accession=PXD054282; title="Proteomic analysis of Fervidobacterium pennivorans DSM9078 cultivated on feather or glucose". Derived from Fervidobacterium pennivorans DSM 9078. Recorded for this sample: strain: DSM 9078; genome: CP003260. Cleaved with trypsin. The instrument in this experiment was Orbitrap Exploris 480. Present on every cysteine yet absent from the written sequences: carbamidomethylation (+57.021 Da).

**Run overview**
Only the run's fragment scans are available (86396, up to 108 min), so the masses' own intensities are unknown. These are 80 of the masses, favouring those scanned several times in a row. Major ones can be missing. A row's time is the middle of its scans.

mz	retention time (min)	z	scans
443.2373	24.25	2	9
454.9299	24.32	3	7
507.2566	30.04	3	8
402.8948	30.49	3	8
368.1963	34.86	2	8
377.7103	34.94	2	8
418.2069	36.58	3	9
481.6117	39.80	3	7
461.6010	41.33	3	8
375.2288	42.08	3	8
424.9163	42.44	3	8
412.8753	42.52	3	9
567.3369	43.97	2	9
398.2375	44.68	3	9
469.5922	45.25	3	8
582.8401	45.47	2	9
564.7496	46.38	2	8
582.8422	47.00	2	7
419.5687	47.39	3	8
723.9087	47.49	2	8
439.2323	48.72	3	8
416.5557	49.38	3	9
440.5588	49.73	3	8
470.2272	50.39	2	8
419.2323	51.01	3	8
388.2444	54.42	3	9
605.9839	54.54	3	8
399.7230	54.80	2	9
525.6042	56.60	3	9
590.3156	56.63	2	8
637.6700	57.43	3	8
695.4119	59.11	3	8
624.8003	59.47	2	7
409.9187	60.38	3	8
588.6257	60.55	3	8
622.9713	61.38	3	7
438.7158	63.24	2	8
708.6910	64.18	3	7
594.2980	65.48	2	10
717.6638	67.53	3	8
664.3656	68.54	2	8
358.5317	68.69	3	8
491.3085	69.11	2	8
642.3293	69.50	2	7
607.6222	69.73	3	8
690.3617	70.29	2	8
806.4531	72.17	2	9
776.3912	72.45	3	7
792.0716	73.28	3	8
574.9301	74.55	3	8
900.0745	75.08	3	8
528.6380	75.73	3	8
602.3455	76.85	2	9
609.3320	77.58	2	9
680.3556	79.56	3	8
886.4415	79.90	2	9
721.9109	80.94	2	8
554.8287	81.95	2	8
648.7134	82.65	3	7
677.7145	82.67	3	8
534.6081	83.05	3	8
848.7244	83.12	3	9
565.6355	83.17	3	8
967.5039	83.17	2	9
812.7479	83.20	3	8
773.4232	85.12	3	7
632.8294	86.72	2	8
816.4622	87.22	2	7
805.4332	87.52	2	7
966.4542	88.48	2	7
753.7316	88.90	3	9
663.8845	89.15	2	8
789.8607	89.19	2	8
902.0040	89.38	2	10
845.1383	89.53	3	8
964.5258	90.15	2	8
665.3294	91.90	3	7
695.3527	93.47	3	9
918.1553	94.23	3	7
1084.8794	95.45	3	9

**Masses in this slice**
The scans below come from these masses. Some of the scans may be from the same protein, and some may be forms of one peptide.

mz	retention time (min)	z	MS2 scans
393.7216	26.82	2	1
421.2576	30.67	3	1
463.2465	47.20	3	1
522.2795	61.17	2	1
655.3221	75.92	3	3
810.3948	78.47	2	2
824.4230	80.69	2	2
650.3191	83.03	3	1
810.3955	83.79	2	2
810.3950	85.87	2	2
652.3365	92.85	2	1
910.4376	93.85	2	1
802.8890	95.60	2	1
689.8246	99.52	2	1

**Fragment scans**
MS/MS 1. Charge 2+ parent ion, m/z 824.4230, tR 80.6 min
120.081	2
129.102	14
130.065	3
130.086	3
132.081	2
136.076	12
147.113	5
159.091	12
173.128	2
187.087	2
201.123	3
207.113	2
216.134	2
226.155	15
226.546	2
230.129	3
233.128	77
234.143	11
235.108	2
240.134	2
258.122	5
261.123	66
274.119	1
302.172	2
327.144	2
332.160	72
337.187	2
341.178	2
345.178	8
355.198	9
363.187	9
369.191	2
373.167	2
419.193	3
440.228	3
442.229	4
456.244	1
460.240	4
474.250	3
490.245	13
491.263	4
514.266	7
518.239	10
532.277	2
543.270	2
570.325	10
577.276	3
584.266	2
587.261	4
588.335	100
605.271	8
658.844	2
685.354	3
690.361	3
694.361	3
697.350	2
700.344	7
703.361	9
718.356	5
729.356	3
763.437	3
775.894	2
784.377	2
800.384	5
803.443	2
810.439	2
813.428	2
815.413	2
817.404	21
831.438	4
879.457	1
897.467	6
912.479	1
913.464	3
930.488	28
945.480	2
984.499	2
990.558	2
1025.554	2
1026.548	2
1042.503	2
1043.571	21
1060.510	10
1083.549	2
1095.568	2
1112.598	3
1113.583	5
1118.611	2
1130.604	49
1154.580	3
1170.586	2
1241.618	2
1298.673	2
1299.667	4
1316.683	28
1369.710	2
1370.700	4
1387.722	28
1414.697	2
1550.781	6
Candidates, best first:
1. PYAWSLLNDPKESK (confident)
From: Carbohydrate ABC transporter substrate-binding protein, CUT1 family (Ferpe_0504, H9UAU9)
Assignments: 129.102 y1-H2O+ | 130.086 y1-NH3+ | 136.076 imm(Y) | 147.113 y1+ | 159.091 imm(W) | 173.128 int SL-CO | 201.123 int SL | 207.113 int YA-CO | 216.134 y2-H2O+ | 226.155 int PK | 230.129 int AW-CO | 233.128 a2+ | 234.143 y2+ | 235.108 int YA | 258.122 int AW | 261.123 b2+ | 274.119 int WS | 332.160 b3+ | 337.187 int PKE-H2O | 345.178 y3-H2O+ | 355.198 int PKE | 363.187 y3+ | 442.229 int PKES | 456.244 int LLND | 490.245 a4+ | 518.239 b4+ | 570.325 y5-H2O+ | 577.276 a5+ | 587.261 b5-H2O+ | 588.335 y5+ | 605.271 b5+ | 658.844 y11++ | 685.354 y6-H2O+ | 690.361 a6+ | 694.361 y12++ | 700.344 b6-H2O+ | 703.361 y6+ | 718.356 b6+ | 775.894 y13++ | 800.384 y7-NH3+ | 803.443 a7+ | 813.428 b7-H2O+ | 815.413 p-H2O++ | 817.404 y7+ | 831.438 b7+ | 912.479 y8-H2O+ | 913.464 y8-NH3+ | 930.488 y8+ | 945.480 b8+ | 1025.554 y9-H2O+ | 1026.548 y9-NH3+ | 1042.503 b9-H2O+ | 1043.571 y9+ | 1060.510 b9+ | 1112.598 y10-H2O+ | 1113.583 y10-NH3+ | 1130.604 y10+ | 1298.673 y11-H2O+ | 1299.667 y11-NH3+ | 1316.683 y11+ | 1369.710 y12-H2O+ | 1370.700 y12-NH3+ | 1387.722 y12+ | 1414.697 b12+ | 1550.781 y13+

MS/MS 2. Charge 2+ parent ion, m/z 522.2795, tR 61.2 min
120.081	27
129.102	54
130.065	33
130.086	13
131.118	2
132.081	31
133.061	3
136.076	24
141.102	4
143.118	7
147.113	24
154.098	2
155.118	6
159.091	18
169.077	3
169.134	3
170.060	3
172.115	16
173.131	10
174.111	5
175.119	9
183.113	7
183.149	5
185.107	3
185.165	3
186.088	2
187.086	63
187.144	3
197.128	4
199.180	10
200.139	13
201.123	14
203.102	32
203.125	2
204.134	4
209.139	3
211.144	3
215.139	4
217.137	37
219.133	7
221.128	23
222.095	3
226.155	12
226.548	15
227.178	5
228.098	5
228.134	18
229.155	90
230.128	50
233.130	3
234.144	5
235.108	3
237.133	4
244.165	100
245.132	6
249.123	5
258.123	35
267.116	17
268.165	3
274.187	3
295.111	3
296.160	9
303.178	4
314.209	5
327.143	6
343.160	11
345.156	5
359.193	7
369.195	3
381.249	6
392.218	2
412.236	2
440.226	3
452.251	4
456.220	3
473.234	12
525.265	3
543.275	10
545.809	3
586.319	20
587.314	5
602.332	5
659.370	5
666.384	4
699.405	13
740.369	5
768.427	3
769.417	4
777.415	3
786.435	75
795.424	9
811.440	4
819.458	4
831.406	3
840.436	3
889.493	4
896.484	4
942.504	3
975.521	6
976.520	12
Candidates, best first:
1. AWSLLNDPK (confident)
From: Carbohydrate ABC transporter substrate-binding protein, CUT1 family (Ferpe_0504, H9UAU9)
Assignments: 129.102 y1-H2O+ | 130.086 y1-NH3+ | 147.113 y1+ | 159.091 imm(W) | 226.155 y2-H2O+ | 230.128 a2+ | 244.165 y2+ | 258.123 b2+ | 314.209 int SLL | 327.143 b3-H2O+ | 343.160 int LND | 345.156 b3+ | 359.193 y3+ | 440.226 b4-H2O+ | 473.234 y4+ | 586.319 y5+ | 699.405 y6+ | 768.427 y7-H2O+ | 786.435 y7+

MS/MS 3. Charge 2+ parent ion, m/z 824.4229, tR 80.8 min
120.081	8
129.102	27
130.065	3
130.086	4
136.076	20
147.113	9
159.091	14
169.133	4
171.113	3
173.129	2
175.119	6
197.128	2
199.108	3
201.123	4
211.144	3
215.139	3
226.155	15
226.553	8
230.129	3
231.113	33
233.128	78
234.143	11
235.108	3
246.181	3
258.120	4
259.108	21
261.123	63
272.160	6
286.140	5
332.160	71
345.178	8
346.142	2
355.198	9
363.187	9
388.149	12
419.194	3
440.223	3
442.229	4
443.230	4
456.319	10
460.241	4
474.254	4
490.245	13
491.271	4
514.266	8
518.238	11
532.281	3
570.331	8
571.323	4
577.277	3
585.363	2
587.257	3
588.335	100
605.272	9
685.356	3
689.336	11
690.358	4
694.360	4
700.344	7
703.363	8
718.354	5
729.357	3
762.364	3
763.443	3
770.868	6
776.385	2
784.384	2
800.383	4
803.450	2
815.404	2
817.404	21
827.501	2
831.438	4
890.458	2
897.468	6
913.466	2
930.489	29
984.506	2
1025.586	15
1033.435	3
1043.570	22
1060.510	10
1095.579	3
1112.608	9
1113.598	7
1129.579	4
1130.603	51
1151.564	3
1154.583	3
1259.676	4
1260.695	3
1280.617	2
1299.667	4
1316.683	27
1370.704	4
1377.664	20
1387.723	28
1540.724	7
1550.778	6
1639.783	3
Same precursor as scan 1 and at about the same time. The peaks in common include that scan's y7+, y8+, y9+, y10+, y11+, y12+, y12++ and y13+.
Candidates, best first:
1. PYAWSLLNDPKESK (confident)
From: Carbohydrate ABC transporter substrate-binding protein, CUT1 family (Ferpe_0504, H9UAU9)
Assignments: 129.102 y1-H2O+ | 130.086 y1-NH3+ | 136.076 imm(Y) | 147.113 y1+ | 159.091 imm(W) | 173.129 int SL-CO | 201.123 int SL | 226.155 int PK | 233.128 a2+ | 234.143 y2+ | 235.108 int YA | 261.123 b2+ | 332.160 b3+ | 345.178 y3-H2O+ | 355.198 int PKE | 363.187 y3+ | 442.229 int PKES | 474.254 y4-NH3+ | 490.245 a4+ | 518.238 b4+ | 577.277 a5+ | 587.257 b5-H2O+ | 588.335 y5+ | 605.272 b5+ | 685.356 y6-H2O+ | 690.358 a6+ | 694.360 y12++ | 700.344 b6-H2O+ | 703.363 y6+ | 718.354 b6+ | 800.383 y7-NH3+ | 803.450 a7+ | 817.404 y7+ | 831.438 b7+ | 913.466 y8-NH3+ | 930.489 y8+ | 1043.570 y9+ | 1060.510 b9+ | 1130.603 y10+ | 1299.667 y11-NH3+ | 1316.683 y11+ | 1370.704 y12-NH3+ | 1387.723 y12+ | 1550.778 y13+

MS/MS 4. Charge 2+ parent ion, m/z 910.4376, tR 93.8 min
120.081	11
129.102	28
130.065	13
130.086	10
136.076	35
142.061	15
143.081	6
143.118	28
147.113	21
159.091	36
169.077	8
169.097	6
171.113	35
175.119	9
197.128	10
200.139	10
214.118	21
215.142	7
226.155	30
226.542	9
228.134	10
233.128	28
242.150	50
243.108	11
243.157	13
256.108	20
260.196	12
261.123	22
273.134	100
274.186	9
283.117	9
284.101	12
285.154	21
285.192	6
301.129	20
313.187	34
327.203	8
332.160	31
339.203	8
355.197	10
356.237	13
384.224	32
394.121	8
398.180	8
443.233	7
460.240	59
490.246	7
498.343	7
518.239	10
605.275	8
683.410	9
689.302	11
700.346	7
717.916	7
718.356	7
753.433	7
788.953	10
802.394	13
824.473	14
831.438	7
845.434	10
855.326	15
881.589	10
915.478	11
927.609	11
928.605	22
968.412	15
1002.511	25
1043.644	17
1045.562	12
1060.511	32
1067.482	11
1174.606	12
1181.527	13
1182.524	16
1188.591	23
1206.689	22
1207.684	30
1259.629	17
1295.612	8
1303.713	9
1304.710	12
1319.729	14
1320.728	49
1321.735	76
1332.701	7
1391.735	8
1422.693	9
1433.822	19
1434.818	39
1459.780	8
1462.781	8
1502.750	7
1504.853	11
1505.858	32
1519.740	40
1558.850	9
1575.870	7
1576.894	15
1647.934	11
Candidates, best first:
1. NWPYAWSLLNDPKES (confident)
From: Carbohydrate ABC transporter substrate-binding protein, CUT1 family (Ferpe_0504, H9UAU9)
Assignments: 136.076 imm(Y) | 159.091 imm(W) | 273.134 a2+ | 283.117 b2-H2O+ | 284.101 b2-NH3+ | 301.129 b2+ | 332.160 int PYA | 355.197 int PKE | 398.180 b3+ | 460.240 y4+ | 518.239 int WPYA | 605.275 int PYAWS | 718.356 int PYAWSL | 802.394 y7+ | 915.478 y8+ | 1002.511 y9+ | 1188.591 y10+ | 1259.629 y11+ | 1422.693 y12+ | 1519.740 y13+

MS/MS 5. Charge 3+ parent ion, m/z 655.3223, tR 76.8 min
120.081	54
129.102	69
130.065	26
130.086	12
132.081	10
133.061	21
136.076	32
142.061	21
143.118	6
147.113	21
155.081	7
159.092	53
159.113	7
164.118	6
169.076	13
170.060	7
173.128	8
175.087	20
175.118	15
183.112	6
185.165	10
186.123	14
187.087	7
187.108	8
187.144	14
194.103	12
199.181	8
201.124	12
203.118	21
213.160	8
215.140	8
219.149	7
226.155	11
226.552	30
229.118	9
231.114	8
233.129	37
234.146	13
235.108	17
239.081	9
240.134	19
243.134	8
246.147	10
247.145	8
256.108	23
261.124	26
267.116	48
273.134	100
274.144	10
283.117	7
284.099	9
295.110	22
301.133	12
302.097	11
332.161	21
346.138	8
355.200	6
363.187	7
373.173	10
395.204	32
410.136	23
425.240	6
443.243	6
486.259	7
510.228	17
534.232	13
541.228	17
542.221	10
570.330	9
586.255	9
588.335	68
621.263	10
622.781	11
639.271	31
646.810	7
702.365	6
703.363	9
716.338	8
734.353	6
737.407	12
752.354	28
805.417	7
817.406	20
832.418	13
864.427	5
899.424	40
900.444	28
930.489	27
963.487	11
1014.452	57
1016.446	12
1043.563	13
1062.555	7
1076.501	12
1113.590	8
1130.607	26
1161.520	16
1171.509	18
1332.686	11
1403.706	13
Against scan 4, this peptide measures about 144.08 Da heavier. Recurring here: that scan's b2+. Moved by the same mass: scan 4's y10+ to 1332.686 (y11+ here), y11+ to 1403.706 (y12+ here).
Candidates, best first:
1. NWPYAW(+15.99)SLLNDPKESK (probable)
From: Carbohydrate ABC transporter substrate-binding protein, CUT1 family (Ferpe_0504, H9UAU9)
Assignments: 129.102 y1-H2O+ | 130.086 y1-NH3+ | 136.076 imm(Y) | 147.113 y1+ | 159.092 imm(W) | 234.146 y2+ | 246.147 y4++ | 273.134 a2+ | 283.117 b2-H2O+ | 284.099 b2-NH3+ | 301.133 b2+ | 332.161 int PYA | 355.200 int PKE | 363.187 y3+ | 534.232 int PYAW(+15.99) | 570.330 y5-H2O+ | 588.335 y5+ | 621.263 int PYAW(+15.99)S | 702.365 y12++ | 703.363 y6+ | 734.353 int PYAW(+15.99)SL | 817.406 y7+ | 832.418 y14++ | 930.489 y8+ | 1016.446 b8-H2O+ | 1043.563 y9+ | 1113.590 y10-NH3+ | 1130.607 y10+ | 1332.686 y11+ | 1403.706 y12+

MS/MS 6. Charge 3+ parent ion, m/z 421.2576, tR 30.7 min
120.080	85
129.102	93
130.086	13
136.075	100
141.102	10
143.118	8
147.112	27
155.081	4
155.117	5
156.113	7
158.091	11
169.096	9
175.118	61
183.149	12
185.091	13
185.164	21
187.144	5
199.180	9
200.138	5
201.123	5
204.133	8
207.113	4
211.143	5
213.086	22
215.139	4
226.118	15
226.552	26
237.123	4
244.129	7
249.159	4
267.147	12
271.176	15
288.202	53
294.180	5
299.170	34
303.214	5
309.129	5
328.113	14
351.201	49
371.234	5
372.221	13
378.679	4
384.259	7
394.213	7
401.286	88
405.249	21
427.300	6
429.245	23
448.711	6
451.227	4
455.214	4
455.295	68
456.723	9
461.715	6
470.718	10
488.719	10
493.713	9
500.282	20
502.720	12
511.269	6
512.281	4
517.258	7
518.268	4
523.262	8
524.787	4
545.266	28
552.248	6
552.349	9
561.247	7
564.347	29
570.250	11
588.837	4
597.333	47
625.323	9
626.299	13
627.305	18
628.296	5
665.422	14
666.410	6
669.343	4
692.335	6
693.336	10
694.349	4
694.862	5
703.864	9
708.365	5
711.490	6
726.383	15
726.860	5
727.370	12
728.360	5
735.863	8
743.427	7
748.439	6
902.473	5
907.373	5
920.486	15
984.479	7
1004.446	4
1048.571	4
Candidates, best first:
1. KVGVAPLPAGPAGK (confident)
From: Carbohydrate ABC transporter substrate-binding protein, CUT1 family (Ferpe_0504, H9UAU9)
Assignments: 129.102 y1-H2O+ | 130.086 y1-NH3+ | 147.112 y1+ | 204.133 y2+ | 211.143 b2-NH3+ | 299.170 y7++ | 372.221 y4+ | 384.259 b4+ | 427.300 a5+ | 429.245 y5+ | 455.295 b5+ | 500.282 y6+ | 552.349 b6+ | 597.333 y7+

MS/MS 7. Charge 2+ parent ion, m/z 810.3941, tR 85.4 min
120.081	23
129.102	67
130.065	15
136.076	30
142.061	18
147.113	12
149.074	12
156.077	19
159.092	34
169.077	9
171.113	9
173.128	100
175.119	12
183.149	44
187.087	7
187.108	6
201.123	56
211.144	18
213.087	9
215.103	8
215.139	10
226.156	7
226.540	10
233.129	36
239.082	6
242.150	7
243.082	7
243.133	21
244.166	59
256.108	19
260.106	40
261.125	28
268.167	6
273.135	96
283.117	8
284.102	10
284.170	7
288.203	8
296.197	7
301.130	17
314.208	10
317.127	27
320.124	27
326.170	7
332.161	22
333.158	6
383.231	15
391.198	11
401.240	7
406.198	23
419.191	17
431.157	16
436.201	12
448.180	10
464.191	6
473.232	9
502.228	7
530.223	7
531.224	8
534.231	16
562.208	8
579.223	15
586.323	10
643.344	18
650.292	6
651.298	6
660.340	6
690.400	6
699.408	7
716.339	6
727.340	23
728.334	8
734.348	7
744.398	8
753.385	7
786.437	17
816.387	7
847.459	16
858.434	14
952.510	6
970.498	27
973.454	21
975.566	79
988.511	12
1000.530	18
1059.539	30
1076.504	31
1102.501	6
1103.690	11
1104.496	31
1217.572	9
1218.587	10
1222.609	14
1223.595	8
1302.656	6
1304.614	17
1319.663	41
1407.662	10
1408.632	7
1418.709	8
Against scan 5, the neutral mass is about 344.17 Da lighter. Recurring here: scan 5's b2+ and y1+. Moved by the same mass: that scan's y5+ to 244.166 (y2+ here), y7+ to 473.232 (y4+ here), y8+ to 586.323 (y5+ here), y10+ to 786.437 (y7+ here), y11+ to 988.511 (y8+ here).
Candidates, best first:
1. NWPYAW(+15.99)SLLNDPK (probable)
From: Carbohydrate ABC transporter substrate-binding protein, CUT1 family (Ferpe_0504, H9UAU9)
Assignments: 129.102 y1-H2O+ | 136.076 imm(Y) | 147.113 y1+ | 159.092 imm(W) | 226.156 y2-H2O+ | 244.166 y2+ | 273.135 a2+ | 283.117 b2-H2O+ | 284.102 b2-NH3+ | 296.197 int SLL-H2O | 301.130 b2+ | 314.208 int SLL | 332.161 int PYA | 473.232 y4+ | 586.323 y5+ | 660.340 y11++ | 699.408 y6+ | 734.348 int PYAW(+15.99)SL | 753.385 y12++ | 786.437 y7+ | 970.498 y8-H2O+ | 988.511 y8+ | 1059.539 y9+ | 1222.609 y10+ | 1319.663 y11+

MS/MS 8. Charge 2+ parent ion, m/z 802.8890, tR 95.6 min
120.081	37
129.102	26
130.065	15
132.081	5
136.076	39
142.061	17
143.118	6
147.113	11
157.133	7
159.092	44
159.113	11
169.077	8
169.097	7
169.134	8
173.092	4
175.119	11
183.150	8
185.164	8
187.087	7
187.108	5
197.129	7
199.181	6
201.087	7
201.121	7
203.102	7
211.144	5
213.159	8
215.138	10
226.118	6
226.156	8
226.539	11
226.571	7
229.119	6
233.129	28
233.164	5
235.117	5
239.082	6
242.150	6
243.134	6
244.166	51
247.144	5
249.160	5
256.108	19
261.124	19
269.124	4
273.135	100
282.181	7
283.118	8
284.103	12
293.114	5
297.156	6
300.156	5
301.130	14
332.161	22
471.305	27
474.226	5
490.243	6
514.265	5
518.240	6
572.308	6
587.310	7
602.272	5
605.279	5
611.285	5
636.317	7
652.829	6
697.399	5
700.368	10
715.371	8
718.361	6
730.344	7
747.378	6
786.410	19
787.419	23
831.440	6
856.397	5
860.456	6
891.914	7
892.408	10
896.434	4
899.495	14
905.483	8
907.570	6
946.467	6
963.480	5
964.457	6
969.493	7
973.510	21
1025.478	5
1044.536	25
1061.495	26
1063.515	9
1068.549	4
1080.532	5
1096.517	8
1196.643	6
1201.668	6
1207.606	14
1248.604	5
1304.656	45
Relative to scan 7, this peptide measures about 15.01 Da lighter. Shared peaks include that scan's b2+, y1+ and y2+. Shifted by that mass, divided by the ion's charge: scan 7's y8+ to 973.510, y9+ to 1044.536, y10+ to 1207.606, y11+ to 1304.656, y11++ to 652.829.
Candidates, best first:
1. NWPYAWSLLN(+0.98)DPK (probable)
From: Carbohydrate ABC transporter substrate-binding protein, CUT1 family (Ferpe_0504, H9UAU9)
Assignments: 129.102 y1-H2O+ | 136.076 imm(Y) | 147.113 y1+ | 159.092 imm(W) | 226.156 y2-H2O+ | 244.166 y2+ | 273.135 a2+ | 283.118 b2-H2O+ | 284.103 b2-NH3+ | 301.130 b2+ | 332.161 int PYA | 514.265 y9-NH3++ | 518.240 int WPYA | 587.310 y5+ | 652.829 y11++ | 718.361 int PYAWSL | 787.419 y7+ | 973.510 y8+ | 1044.536 y9+ | 1207.606 y10+ | 1304.656 y11+

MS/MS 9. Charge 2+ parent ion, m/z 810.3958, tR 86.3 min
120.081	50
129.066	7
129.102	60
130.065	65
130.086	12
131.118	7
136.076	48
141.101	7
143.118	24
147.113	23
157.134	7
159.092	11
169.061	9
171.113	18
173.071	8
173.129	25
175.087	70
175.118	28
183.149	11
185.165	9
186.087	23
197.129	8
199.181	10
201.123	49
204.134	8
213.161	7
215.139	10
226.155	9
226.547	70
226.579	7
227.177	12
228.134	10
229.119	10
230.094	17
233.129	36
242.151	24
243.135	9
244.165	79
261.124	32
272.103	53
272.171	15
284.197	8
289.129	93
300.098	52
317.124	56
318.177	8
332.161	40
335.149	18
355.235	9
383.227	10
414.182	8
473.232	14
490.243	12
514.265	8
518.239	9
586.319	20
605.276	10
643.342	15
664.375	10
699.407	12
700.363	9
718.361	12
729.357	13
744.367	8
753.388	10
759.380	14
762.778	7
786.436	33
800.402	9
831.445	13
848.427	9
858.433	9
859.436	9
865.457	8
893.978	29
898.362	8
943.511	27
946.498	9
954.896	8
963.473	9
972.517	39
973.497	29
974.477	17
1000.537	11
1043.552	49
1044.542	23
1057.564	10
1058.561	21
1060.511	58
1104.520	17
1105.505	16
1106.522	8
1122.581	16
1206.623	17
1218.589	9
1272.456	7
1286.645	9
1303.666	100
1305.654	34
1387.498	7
The same precursor as scan 7. A modification may sit on another residue here, which would move the fragments between the two sites. The peaks in common include scan 7's y1+, y2+, y4+, y5+, y6+ and y7+.
Candidates, best first:
1. NW(+15.99)PYAWSLLNDPK (likely)
From: Carbohydrate ABC transporter substrate-binding protein, CUT1 family (Ferpe_0504, H9UAU9), if the peptide is right
Assignments: 129.102 y1-H2O+ | 130.086 y1-NH3+ | 136.076 imm(Y) | 147.113 y1+ | 159.092 imm(W) | 226.155 y2-H2O+ | 244.165 y2+ | 289.129 a2+ | 300.098 b2-NH3+ | 317.124 b2+ | 332.161 int PYA | 414.182 b3+ | 473.232 y4+ | 518.239 int PYAW | 586.319 y5+ | 605.276 int PYAWS | 699.407 y6+ | 718.361 int PYAWSL | 744.367 y12-H2O++ | 786.436 y7+ | 972.517 y8+ | 1043.552 y9+ | 1206.623 y10+ | 1286.645 y11-NH3+ | 1303.666 y11+

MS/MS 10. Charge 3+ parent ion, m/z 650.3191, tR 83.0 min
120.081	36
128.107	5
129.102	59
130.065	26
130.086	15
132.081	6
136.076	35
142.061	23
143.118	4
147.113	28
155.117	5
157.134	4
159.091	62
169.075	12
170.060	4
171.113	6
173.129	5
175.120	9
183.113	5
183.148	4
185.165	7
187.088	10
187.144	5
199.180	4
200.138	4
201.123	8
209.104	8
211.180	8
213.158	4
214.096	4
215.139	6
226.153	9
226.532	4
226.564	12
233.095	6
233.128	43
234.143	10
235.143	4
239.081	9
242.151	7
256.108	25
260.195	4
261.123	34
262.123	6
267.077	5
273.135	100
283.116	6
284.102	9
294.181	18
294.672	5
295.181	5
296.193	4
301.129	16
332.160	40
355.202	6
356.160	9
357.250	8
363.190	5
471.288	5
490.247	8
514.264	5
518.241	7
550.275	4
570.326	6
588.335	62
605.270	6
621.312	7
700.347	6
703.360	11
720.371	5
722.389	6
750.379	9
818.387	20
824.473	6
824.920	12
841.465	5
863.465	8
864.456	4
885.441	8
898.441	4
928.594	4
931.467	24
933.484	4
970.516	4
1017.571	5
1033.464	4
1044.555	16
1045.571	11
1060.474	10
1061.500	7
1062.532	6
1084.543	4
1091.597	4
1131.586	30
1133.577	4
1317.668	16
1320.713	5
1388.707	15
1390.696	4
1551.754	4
Compared with scan 8, the neutral mass is about 344.17 Da heavier. The peaks in common include that scan's b2+ and y1+. Moved by the same mass: that scan's y2+ to 588.335 (y5+ here), y5+ to 931.467 (y8+ here), y7+ to 1131.586 (y10+ here), y8+ to 1317.668 (y11+ here), y9+ to 1388.707 (y12+ here).
Candidates, best first:
1. NWPYAWSLLN(+0.98)DPKESK (confident)
From: Carbohydrate ABC transporter substrate-binding protein, CUT1 family (Ferpe_0504, H9UAU9)
Assignments: 129.102 y1-H2O+ | 130.086 y1-NH3+ | 136.076 imm(Y) | 147.113 y1+ | 159.091 imm(W) | 173.129 int SL-CO | 183.113 int SL-H2O | 201.123 int SL | 226.153 int PK | 233.128 int PY-CO | 234.143 y2+ | 261.123 int PY | 273.135 a2+ | 283.116 b2-H2O+ | 284.102 b2-NH3+ | 294.672 y5++ | 301.129 b2+ | 332.160 int PYA | 363.190 y3+ | 514.264 y9-NH3++ | 518.241 int WPYA | 550.275 y14+++ | 570.326 y5-H2O+ | 588.335 y5+ | 605.270 int PYAWS | 703.360 y6+ | 818.387 y7+ | 824.920 y14++ | 931.467 y8+ | 1044.555 y9+ | 1131.586 y10+ | 1317.668 y11+ | 1388.707 y12+ | 1551.754 y13+

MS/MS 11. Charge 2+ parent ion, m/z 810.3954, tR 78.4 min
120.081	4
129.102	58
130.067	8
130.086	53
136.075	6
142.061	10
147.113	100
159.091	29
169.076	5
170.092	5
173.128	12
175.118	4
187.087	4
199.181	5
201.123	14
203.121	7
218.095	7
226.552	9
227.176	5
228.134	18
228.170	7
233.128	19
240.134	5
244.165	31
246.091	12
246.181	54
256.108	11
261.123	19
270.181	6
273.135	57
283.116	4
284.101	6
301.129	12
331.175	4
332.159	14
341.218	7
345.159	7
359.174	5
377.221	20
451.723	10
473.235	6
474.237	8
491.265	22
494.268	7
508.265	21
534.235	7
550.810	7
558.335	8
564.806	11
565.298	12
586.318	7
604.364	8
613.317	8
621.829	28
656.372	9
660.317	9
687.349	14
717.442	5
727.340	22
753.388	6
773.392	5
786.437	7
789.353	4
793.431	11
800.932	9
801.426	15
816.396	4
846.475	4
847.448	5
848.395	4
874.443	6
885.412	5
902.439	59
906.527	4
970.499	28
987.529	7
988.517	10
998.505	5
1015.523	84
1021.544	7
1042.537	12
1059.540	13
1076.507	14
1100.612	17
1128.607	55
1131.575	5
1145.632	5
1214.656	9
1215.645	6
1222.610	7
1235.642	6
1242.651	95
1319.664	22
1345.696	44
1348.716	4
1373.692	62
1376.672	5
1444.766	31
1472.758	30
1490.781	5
Same precursor as scan 7, but 7 min earlier. The peaks in common include that scan's y2+, y4+, y5+, y7+, y8+, y9+, y10+ and y11+.
Candidates, best first:
1. NWPYAW(+15.99)SLLNDPK (probable)
From: Carbohydrate ABC transporter substrate-binding protein, CUT1 family (Ferpe_0504, H9UAU9)
Assignments: 129.102 y1-H2O+ | 130.086 y1-NH3+ | 136.075 imm(Y) | 147.113 y1+ | 159.091 imm(W) | 244.165 y2+ | 273.135 a2+ | 283.116 b2-H2O+ | 284.101 b2-NH3+ | 301.129 b2+ | 332.159 int PYA | 341.218 int LLN | 473.235 y4+ | 474.237 int AW(+15.99)SL | 534.235 int PYAW(+15.99) | 586.318 y5+ | 786.437 y7+ | 970.499 y8-H2O+ | 988.517 y8+ | 1059.540 y9+ | 1222.610 y10+ | 1319.664 y11+

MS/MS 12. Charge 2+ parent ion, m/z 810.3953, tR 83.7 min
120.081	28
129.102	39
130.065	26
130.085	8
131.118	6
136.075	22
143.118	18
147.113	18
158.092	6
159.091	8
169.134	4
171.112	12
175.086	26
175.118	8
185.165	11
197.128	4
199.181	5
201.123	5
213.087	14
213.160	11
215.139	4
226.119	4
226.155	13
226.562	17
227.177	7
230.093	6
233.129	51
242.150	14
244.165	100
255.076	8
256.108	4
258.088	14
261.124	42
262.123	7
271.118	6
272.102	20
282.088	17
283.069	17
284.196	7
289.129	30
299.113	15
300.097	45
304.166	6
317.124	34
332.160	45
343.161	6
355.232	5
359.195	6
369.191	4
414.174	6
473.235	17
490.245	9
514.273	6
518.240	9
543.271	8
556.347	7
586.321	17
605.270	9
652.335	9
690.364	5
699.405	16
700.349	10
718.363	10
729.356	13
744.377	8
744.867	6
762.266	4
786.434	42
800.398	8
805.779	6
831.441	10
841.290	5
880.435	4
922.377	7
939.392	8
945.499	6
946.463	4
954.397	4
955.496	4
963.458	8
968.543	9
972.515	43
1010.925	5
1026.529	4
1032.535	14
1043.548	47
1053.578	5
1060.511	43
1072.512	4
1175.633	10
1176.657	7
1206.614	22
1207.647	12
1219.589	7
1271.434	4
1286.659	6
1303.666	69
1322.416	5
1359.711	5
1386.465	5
Same precursor as scan 11, but 5 min later. A modification may sit on another residue here, which would move the fragments between the two sites. Shared peaks include scan 11's y1+, y2+, y4+, y5+ and y7+.
Candidates, best first:
1. NW(+15.99)PYAWSLLNDPK (likely)
From: Carbohydrate ABC transporter substrate-binding protein, CUT1 family (Ferpe_0504, H9UAU9), if the peptide is right
Assignments: 129.102 y1-H2O+ | 130.085 y1-NH3+ | 136.075 imm(Y) | 147.113 y1+ | 159.091 imm(W) | 199.181 int LL-CO | 201.123 int SL | 213.087 int DP | 226.155 y2-H2O+ | 227.177 int LL | 233.129 int PY-CO | 244.165 y2+ | 261.124 int PY | 289.129 a2+ | 299.113 b2-H2O+ | 300.097 b2-NH3+ | 317.124 b2+ | 332.160 int PYA | 343.161 int LND | 359.195 y3+ | 414.174 b3+ | 473.235 y4+ | 518.240 int PYAW | 586.321 y5+ | 605.270 int PYAWS | 652.335 y11++ | 699.405 y6+ | 744.867 y12-NH3++ | 786.434 y7+ | 955.496 y8-NH3+ | 972.515 y8+ | 1026.529 y9-NH3+ | 1043.548 y9+ | 1206.614 y10+ | 1303.666 y11+

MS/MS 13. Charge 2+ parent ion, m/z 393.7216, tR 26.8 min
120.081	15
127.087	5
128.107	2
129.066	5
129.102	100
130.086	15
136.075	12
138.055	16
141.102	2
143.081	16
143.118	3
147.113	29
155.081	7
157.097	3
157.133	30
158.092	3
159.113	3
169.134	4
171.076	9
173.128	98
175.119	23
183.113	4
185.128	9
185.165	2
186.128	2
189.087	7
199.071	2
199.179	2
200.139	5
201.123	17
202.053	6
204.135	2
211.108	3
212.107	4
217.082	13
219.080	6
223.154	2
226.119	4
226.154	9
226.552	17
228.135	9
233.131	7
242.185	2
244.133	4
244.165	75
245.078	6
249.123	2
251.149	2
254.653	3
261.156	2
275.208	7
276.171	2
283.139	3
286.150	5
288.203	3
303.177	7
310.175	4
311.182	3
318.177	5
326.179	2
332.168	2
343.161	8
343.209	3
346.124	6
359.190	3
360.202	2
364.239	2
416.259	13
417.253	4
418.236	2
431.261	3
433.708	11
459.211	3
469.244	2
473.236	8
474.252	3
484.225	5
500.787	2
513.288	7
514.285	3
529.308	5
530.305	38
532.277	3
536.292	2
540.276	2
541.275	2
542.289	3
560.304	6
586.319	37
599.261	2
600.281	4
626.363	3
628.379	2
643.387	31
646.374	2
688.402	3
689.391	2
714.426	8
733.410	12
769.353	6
Compared with scan 2, this peptide measures about 257.12 Da lighter. Shared peaks include that scan's y1+, y2+, y3+, y4+ and y5+.
Candidates, best first:
1. SLLNDPK (confident)
From: Carbohydrate ABC transporter substrate-binding protein, CUT1 family (Ferpe_0504, H9UAU9)
Assignments: 129.102 y1-H2O+ | 130.086 y1-NH3+ | 147.113 y1+ | 173.128 a2+ | 183.113 b2-H2O+ | 201.123 b2+ | 226.154 y2-H2O+ | 244.165 y2+ | 343.161 int LND | 359.190 y3+ | 473.236 y4+ | 586.319 y5+

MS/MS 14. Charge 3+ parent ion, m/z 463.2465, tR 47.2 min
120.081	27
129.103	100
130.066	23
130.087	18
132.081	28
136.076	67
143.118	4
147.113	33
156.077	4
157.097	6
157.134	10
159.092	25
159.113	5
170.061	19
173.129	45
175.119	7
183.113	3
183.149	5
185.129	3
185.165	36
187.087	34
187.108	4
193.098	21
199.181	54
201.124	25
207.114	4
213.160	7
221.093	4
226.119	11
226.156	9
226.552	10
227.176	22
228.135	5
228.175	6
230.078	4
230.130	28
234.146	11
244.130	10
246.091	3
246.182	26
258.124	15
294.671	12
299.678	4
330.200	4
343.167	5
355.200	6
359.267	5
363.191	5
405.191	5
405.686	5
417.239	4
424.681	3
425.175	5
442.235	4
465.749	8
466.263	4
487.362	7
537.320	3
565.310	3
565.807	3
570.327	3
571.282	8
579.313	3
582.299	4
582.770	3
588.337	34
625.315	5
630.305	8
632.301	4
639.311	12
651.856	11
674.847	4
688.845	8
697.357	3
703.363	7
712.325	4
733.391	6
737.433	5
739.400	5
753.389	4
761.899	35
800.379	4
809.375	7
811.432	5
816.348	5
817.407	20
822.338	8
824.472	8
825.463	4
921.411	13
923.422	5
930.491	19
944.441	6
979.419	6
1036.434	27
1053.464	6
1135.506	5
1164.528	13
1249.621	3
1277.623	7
Compared with scan 3, this peptide measures about 260.11 Da lighter. Recurring here: scan 3's y1+, y2+, y3+, y5+, y6+, y7+ and y8+. Shifted by that mass: that scan's b4+ to 258.124 (b2+ here).
Candidates, best first:
1. AWSLLNDPKESK (confident)
From: Carbohydrate ABC transporter substrate-binding protein, CUT1 family (Ferpe_0504, H9UAU9)
Assignments: 129.103 y1-H2O+ | 130.087 y1-NH3+ | 147.113 y1+ | 159.092 imm(W) | 230.130 a2+ | 234.146 y2+ | 258.124 b2+ | 294.671 y5++ | 355.200 int PKE | 363.191 y3+ | 465.749 y8++ | 565.807 y10++ | 570.327 y5-H2O+ | 588.337 y5+ | 703.363 y6+ | 817.407 y7+ | 930.491 y8+

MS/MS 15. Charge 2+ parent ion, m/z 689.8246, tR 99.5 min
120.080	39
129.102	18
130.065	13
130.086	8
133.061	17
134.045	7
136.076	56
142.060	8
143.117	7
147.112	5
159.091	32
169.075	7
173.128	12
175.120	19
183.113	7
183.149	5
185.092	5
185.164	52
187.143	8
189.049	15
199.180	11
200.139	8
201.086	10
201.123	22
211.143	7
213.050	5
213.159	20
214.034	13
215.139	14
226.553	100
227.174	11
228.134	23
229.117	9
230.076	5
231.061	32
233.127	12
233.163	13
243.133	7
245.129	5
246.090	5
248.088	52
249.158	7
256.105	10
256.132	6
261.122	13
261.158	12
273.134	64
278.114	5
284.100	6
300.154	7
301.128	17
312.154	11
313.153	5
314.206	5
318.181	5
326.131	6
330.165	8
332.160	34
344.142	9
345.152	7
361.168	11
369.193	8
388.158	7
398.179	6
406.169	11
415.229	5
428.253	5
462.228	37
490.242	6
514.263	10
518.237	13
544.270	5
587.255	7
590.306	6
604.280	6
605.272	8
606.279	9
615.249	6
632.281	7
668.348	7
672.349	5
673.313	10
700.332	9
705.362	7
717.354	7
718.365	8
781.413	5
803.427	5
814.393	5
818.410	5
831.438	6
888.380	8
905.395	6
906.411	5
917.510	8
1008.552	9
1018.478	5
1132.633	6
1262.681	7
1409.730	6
Compared with scan 4, the neutral mass is about 441.23 Da lighter. Shared peaks include scan 4's b2+ and b3+. Moved by the same mass: scan 4's y7+ to 361.168 (y3+ here), y11+ to 818.410 (y7+ here).
Candidates, best first:
1. NWPYAWSLLND (confident)
From: Carbohydrate ABC transporter substrate-binding protein, CUT1 family (Ferpe_0504, H9UAU9)
Assignments: 134.045 y1+ | 136.076 imm(Y) | 159.091 imm(W) | 230.076 y2-H2O+ | 231.061 y2-NH3+ | 248.088 y2+ | 273.134 a2+ | 284.100 b2-NH3+ | 301.128 b2+ | 314.206 int SLL | 332.160 int PYA | 344.142 y3-NH3+ | 361.168 y3+ | 398.179 b3+ | 428.253 int SLLN | 518.237 int WPYA | 605.272 int PYAWS | 615.249 b5-NH3+ | 632.281 b5+ | 818.410 y7+ | 905.395 b7+ | 1018.478 b8+

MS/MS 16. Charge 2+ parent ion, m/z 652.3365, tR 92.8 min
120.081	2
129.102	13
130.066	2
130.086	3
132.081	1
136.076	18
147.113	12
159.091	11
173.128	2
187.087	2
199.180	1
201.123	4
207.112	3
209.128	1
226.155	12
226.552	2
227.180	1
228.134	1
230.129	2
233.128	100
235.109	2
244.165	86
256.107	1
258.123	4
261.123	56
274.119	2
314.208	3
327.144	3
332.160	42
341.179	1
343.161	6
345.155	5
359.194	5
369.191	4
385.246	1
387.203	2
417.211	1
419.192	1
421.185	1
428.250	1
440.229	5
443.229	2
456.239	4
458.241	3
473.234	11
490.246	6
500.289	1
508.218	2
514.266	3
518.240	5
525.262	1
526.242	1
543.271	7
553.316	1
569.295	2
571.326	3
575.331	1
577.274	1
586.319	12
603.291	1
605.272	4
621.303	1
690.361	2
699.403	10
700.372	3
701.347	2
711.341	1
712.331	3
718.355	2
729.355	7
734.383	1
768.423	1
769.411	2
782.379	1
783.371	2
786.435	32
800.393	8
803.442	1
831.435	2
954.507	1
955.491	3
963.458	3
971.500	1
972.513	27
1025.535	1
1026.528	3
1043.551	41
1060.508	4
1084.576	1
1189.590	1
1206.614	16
Relative to scan 2, this peptide measures about 260.11 Da heavier. Shared peaks include that scan's y1+, y2+, y3+, y4+, y5+, y6+ and y7+. Shifted by that mass: that scan's b2+ to 518.240 (b4+ here), b3+ to 605.272 (b5+ here).
Candidates, best first:
1. PYAWSLLNDPK (confident)
From: Carbohydrate ABC transporter substrate-binding protein, CUT1 family (Ferpe_0504, H9UAU9)
Assignments: 129.102 y1-H2O+ | 130.086 y1-NH3+ | 136.076 imm(Y) | 147.113 y1+ | 159.091 imm(W) | 173.128 int SL-CO | 201.123 int SL | 207.112 int YA-CO | 226.155 y2-H2O+ | 228.134 int LN | 230.129 int AW-CO | 233.128 a2+ | 235.109 int YA | 244.165 y2+ | 256.107 int WS-H2O | 258.123 int AW | 261.123 b2+ | 274.119 int WS | 314.208 int SLL | 327.144 int AWS-H2O | 332.160 b3+ | 341.179 y3-H2O+ | 343.161 int LND | 345.155 int AWS | 359.194 y3+ | 369.191 int WSL-H2O | 387.203 int WSL | 421.185 int YAW | 428.250 int SLLN | 458.241 int AWSL | 473.234 y4+ | 490.246 a4+ | 500.289 int WSLL | 508.218 int YAWS | 518.240 b4+ | 569.295 y5-NH3+ | 577.274 a5+ | 586.319 y5+ | 605.272 b5+ | 690.361 a6+ | 699.403 y6+ | 718.355 b6+ | 768.423 y7-H2O+ | 769.411 y7-NH3+ | 786.435 y7+ | 803.442 a7+ | 831.435 b7+ | 954.507 y8-H2O+ | 955.491 y8-NH3+ | 972.513 y8+ | 1025.535 y9-H2O+ | 1026.528 y9-NH3+ | 1043.551 y9+ | 1060.508 b9+ | 1189.590 y10-NH3+ | 1206.614 y10+

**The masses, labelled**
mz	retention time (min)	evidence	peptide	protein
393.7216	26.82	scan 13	SLLNDPK	Carbohydrate ABC transporter substrate-binding protein, CUT1 family (H9UAU9)
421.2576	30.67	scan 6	KVGVAPLPAGPAGK	Carbohydrate ABC transporter substrate-binding protein, CUT1 family (H9UAU9)
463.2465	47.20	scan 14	AWSLLNDPKESK	Carbohydrate ABC transporter substrate-binding protein, CUT1 family (H9UAU9)
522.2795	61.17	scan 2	AWSLLNDPK	Carbohydrate ABC transporter substrate-binding protein, CUT1 family (H9UAU9)
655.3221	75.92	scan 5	NWPYAW(+15.99)SLLNDPKESK	Carbohydrate ABC transporter substrate-binding protein, CUT1 family (H9UAU9)
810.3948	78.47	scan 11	NWPYAW(+15.99)SLLNDPK	Carbohydrate ABC transporter substrate-binding protein, CUT1 family (H9UAU9)
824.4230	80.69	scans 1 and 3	PYAWSLLNDPKESK	Carbohydrate ABC transporter substrate-binding protein, CUT1 family (H9UAU9)
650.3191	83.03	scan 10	NWPYAWSLLN(+0.98)DPKESK	Carbohydrate ABC transporter substrate-binding protein, CUT1 family (H9UAU9)
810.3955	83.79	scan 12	NW(+15.99)PYAWSLLNDPK (uncertain)	Carbohydrate ABC transporter substrate-binding protein, CUT1 family (H9UAU9), if the peptide is right
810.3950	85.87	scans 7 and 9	NWPYAW(+15.99)SLLNDPK	Carbohydrate ABC transporter substrate-binding protein, CUT1 family (H9UAU9)
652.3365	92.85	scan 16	PYAWSLLNDPK	Carbohydrate ABC transporter substrate-binding protein, CUT1 family (H9UAU9)
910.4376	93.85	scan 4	NWPYAWSLLNDPKES	Carbohydrate ABC transporter substrate-binding protein, CUT1 family (H9UAU9)
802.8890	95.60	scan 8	NWPYAWSLLN(+0.98)DPK	Carbohydrate ABC transporter substrate-binding protein, CUT1 family (H9UAU9)
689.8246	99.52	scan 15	NWPYAWSLLND	Carbohydrate ABC transporter substrate-binding protein, CUT1 family (H9UAU9)

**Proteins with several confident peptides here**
- Scans 1, 2, 3, 4, 5, 6, 7, 8, 10, 11, 13, 14, 15 and 16: 10 peptides of Carbohydrate ABC transporter substrate-binding protein, CUT1 family (Ferpe_0504, H9UAU9). These scans cover residues 261-276 and 280-293 of its 416 residues. Scans 9 and 12 may belong here too.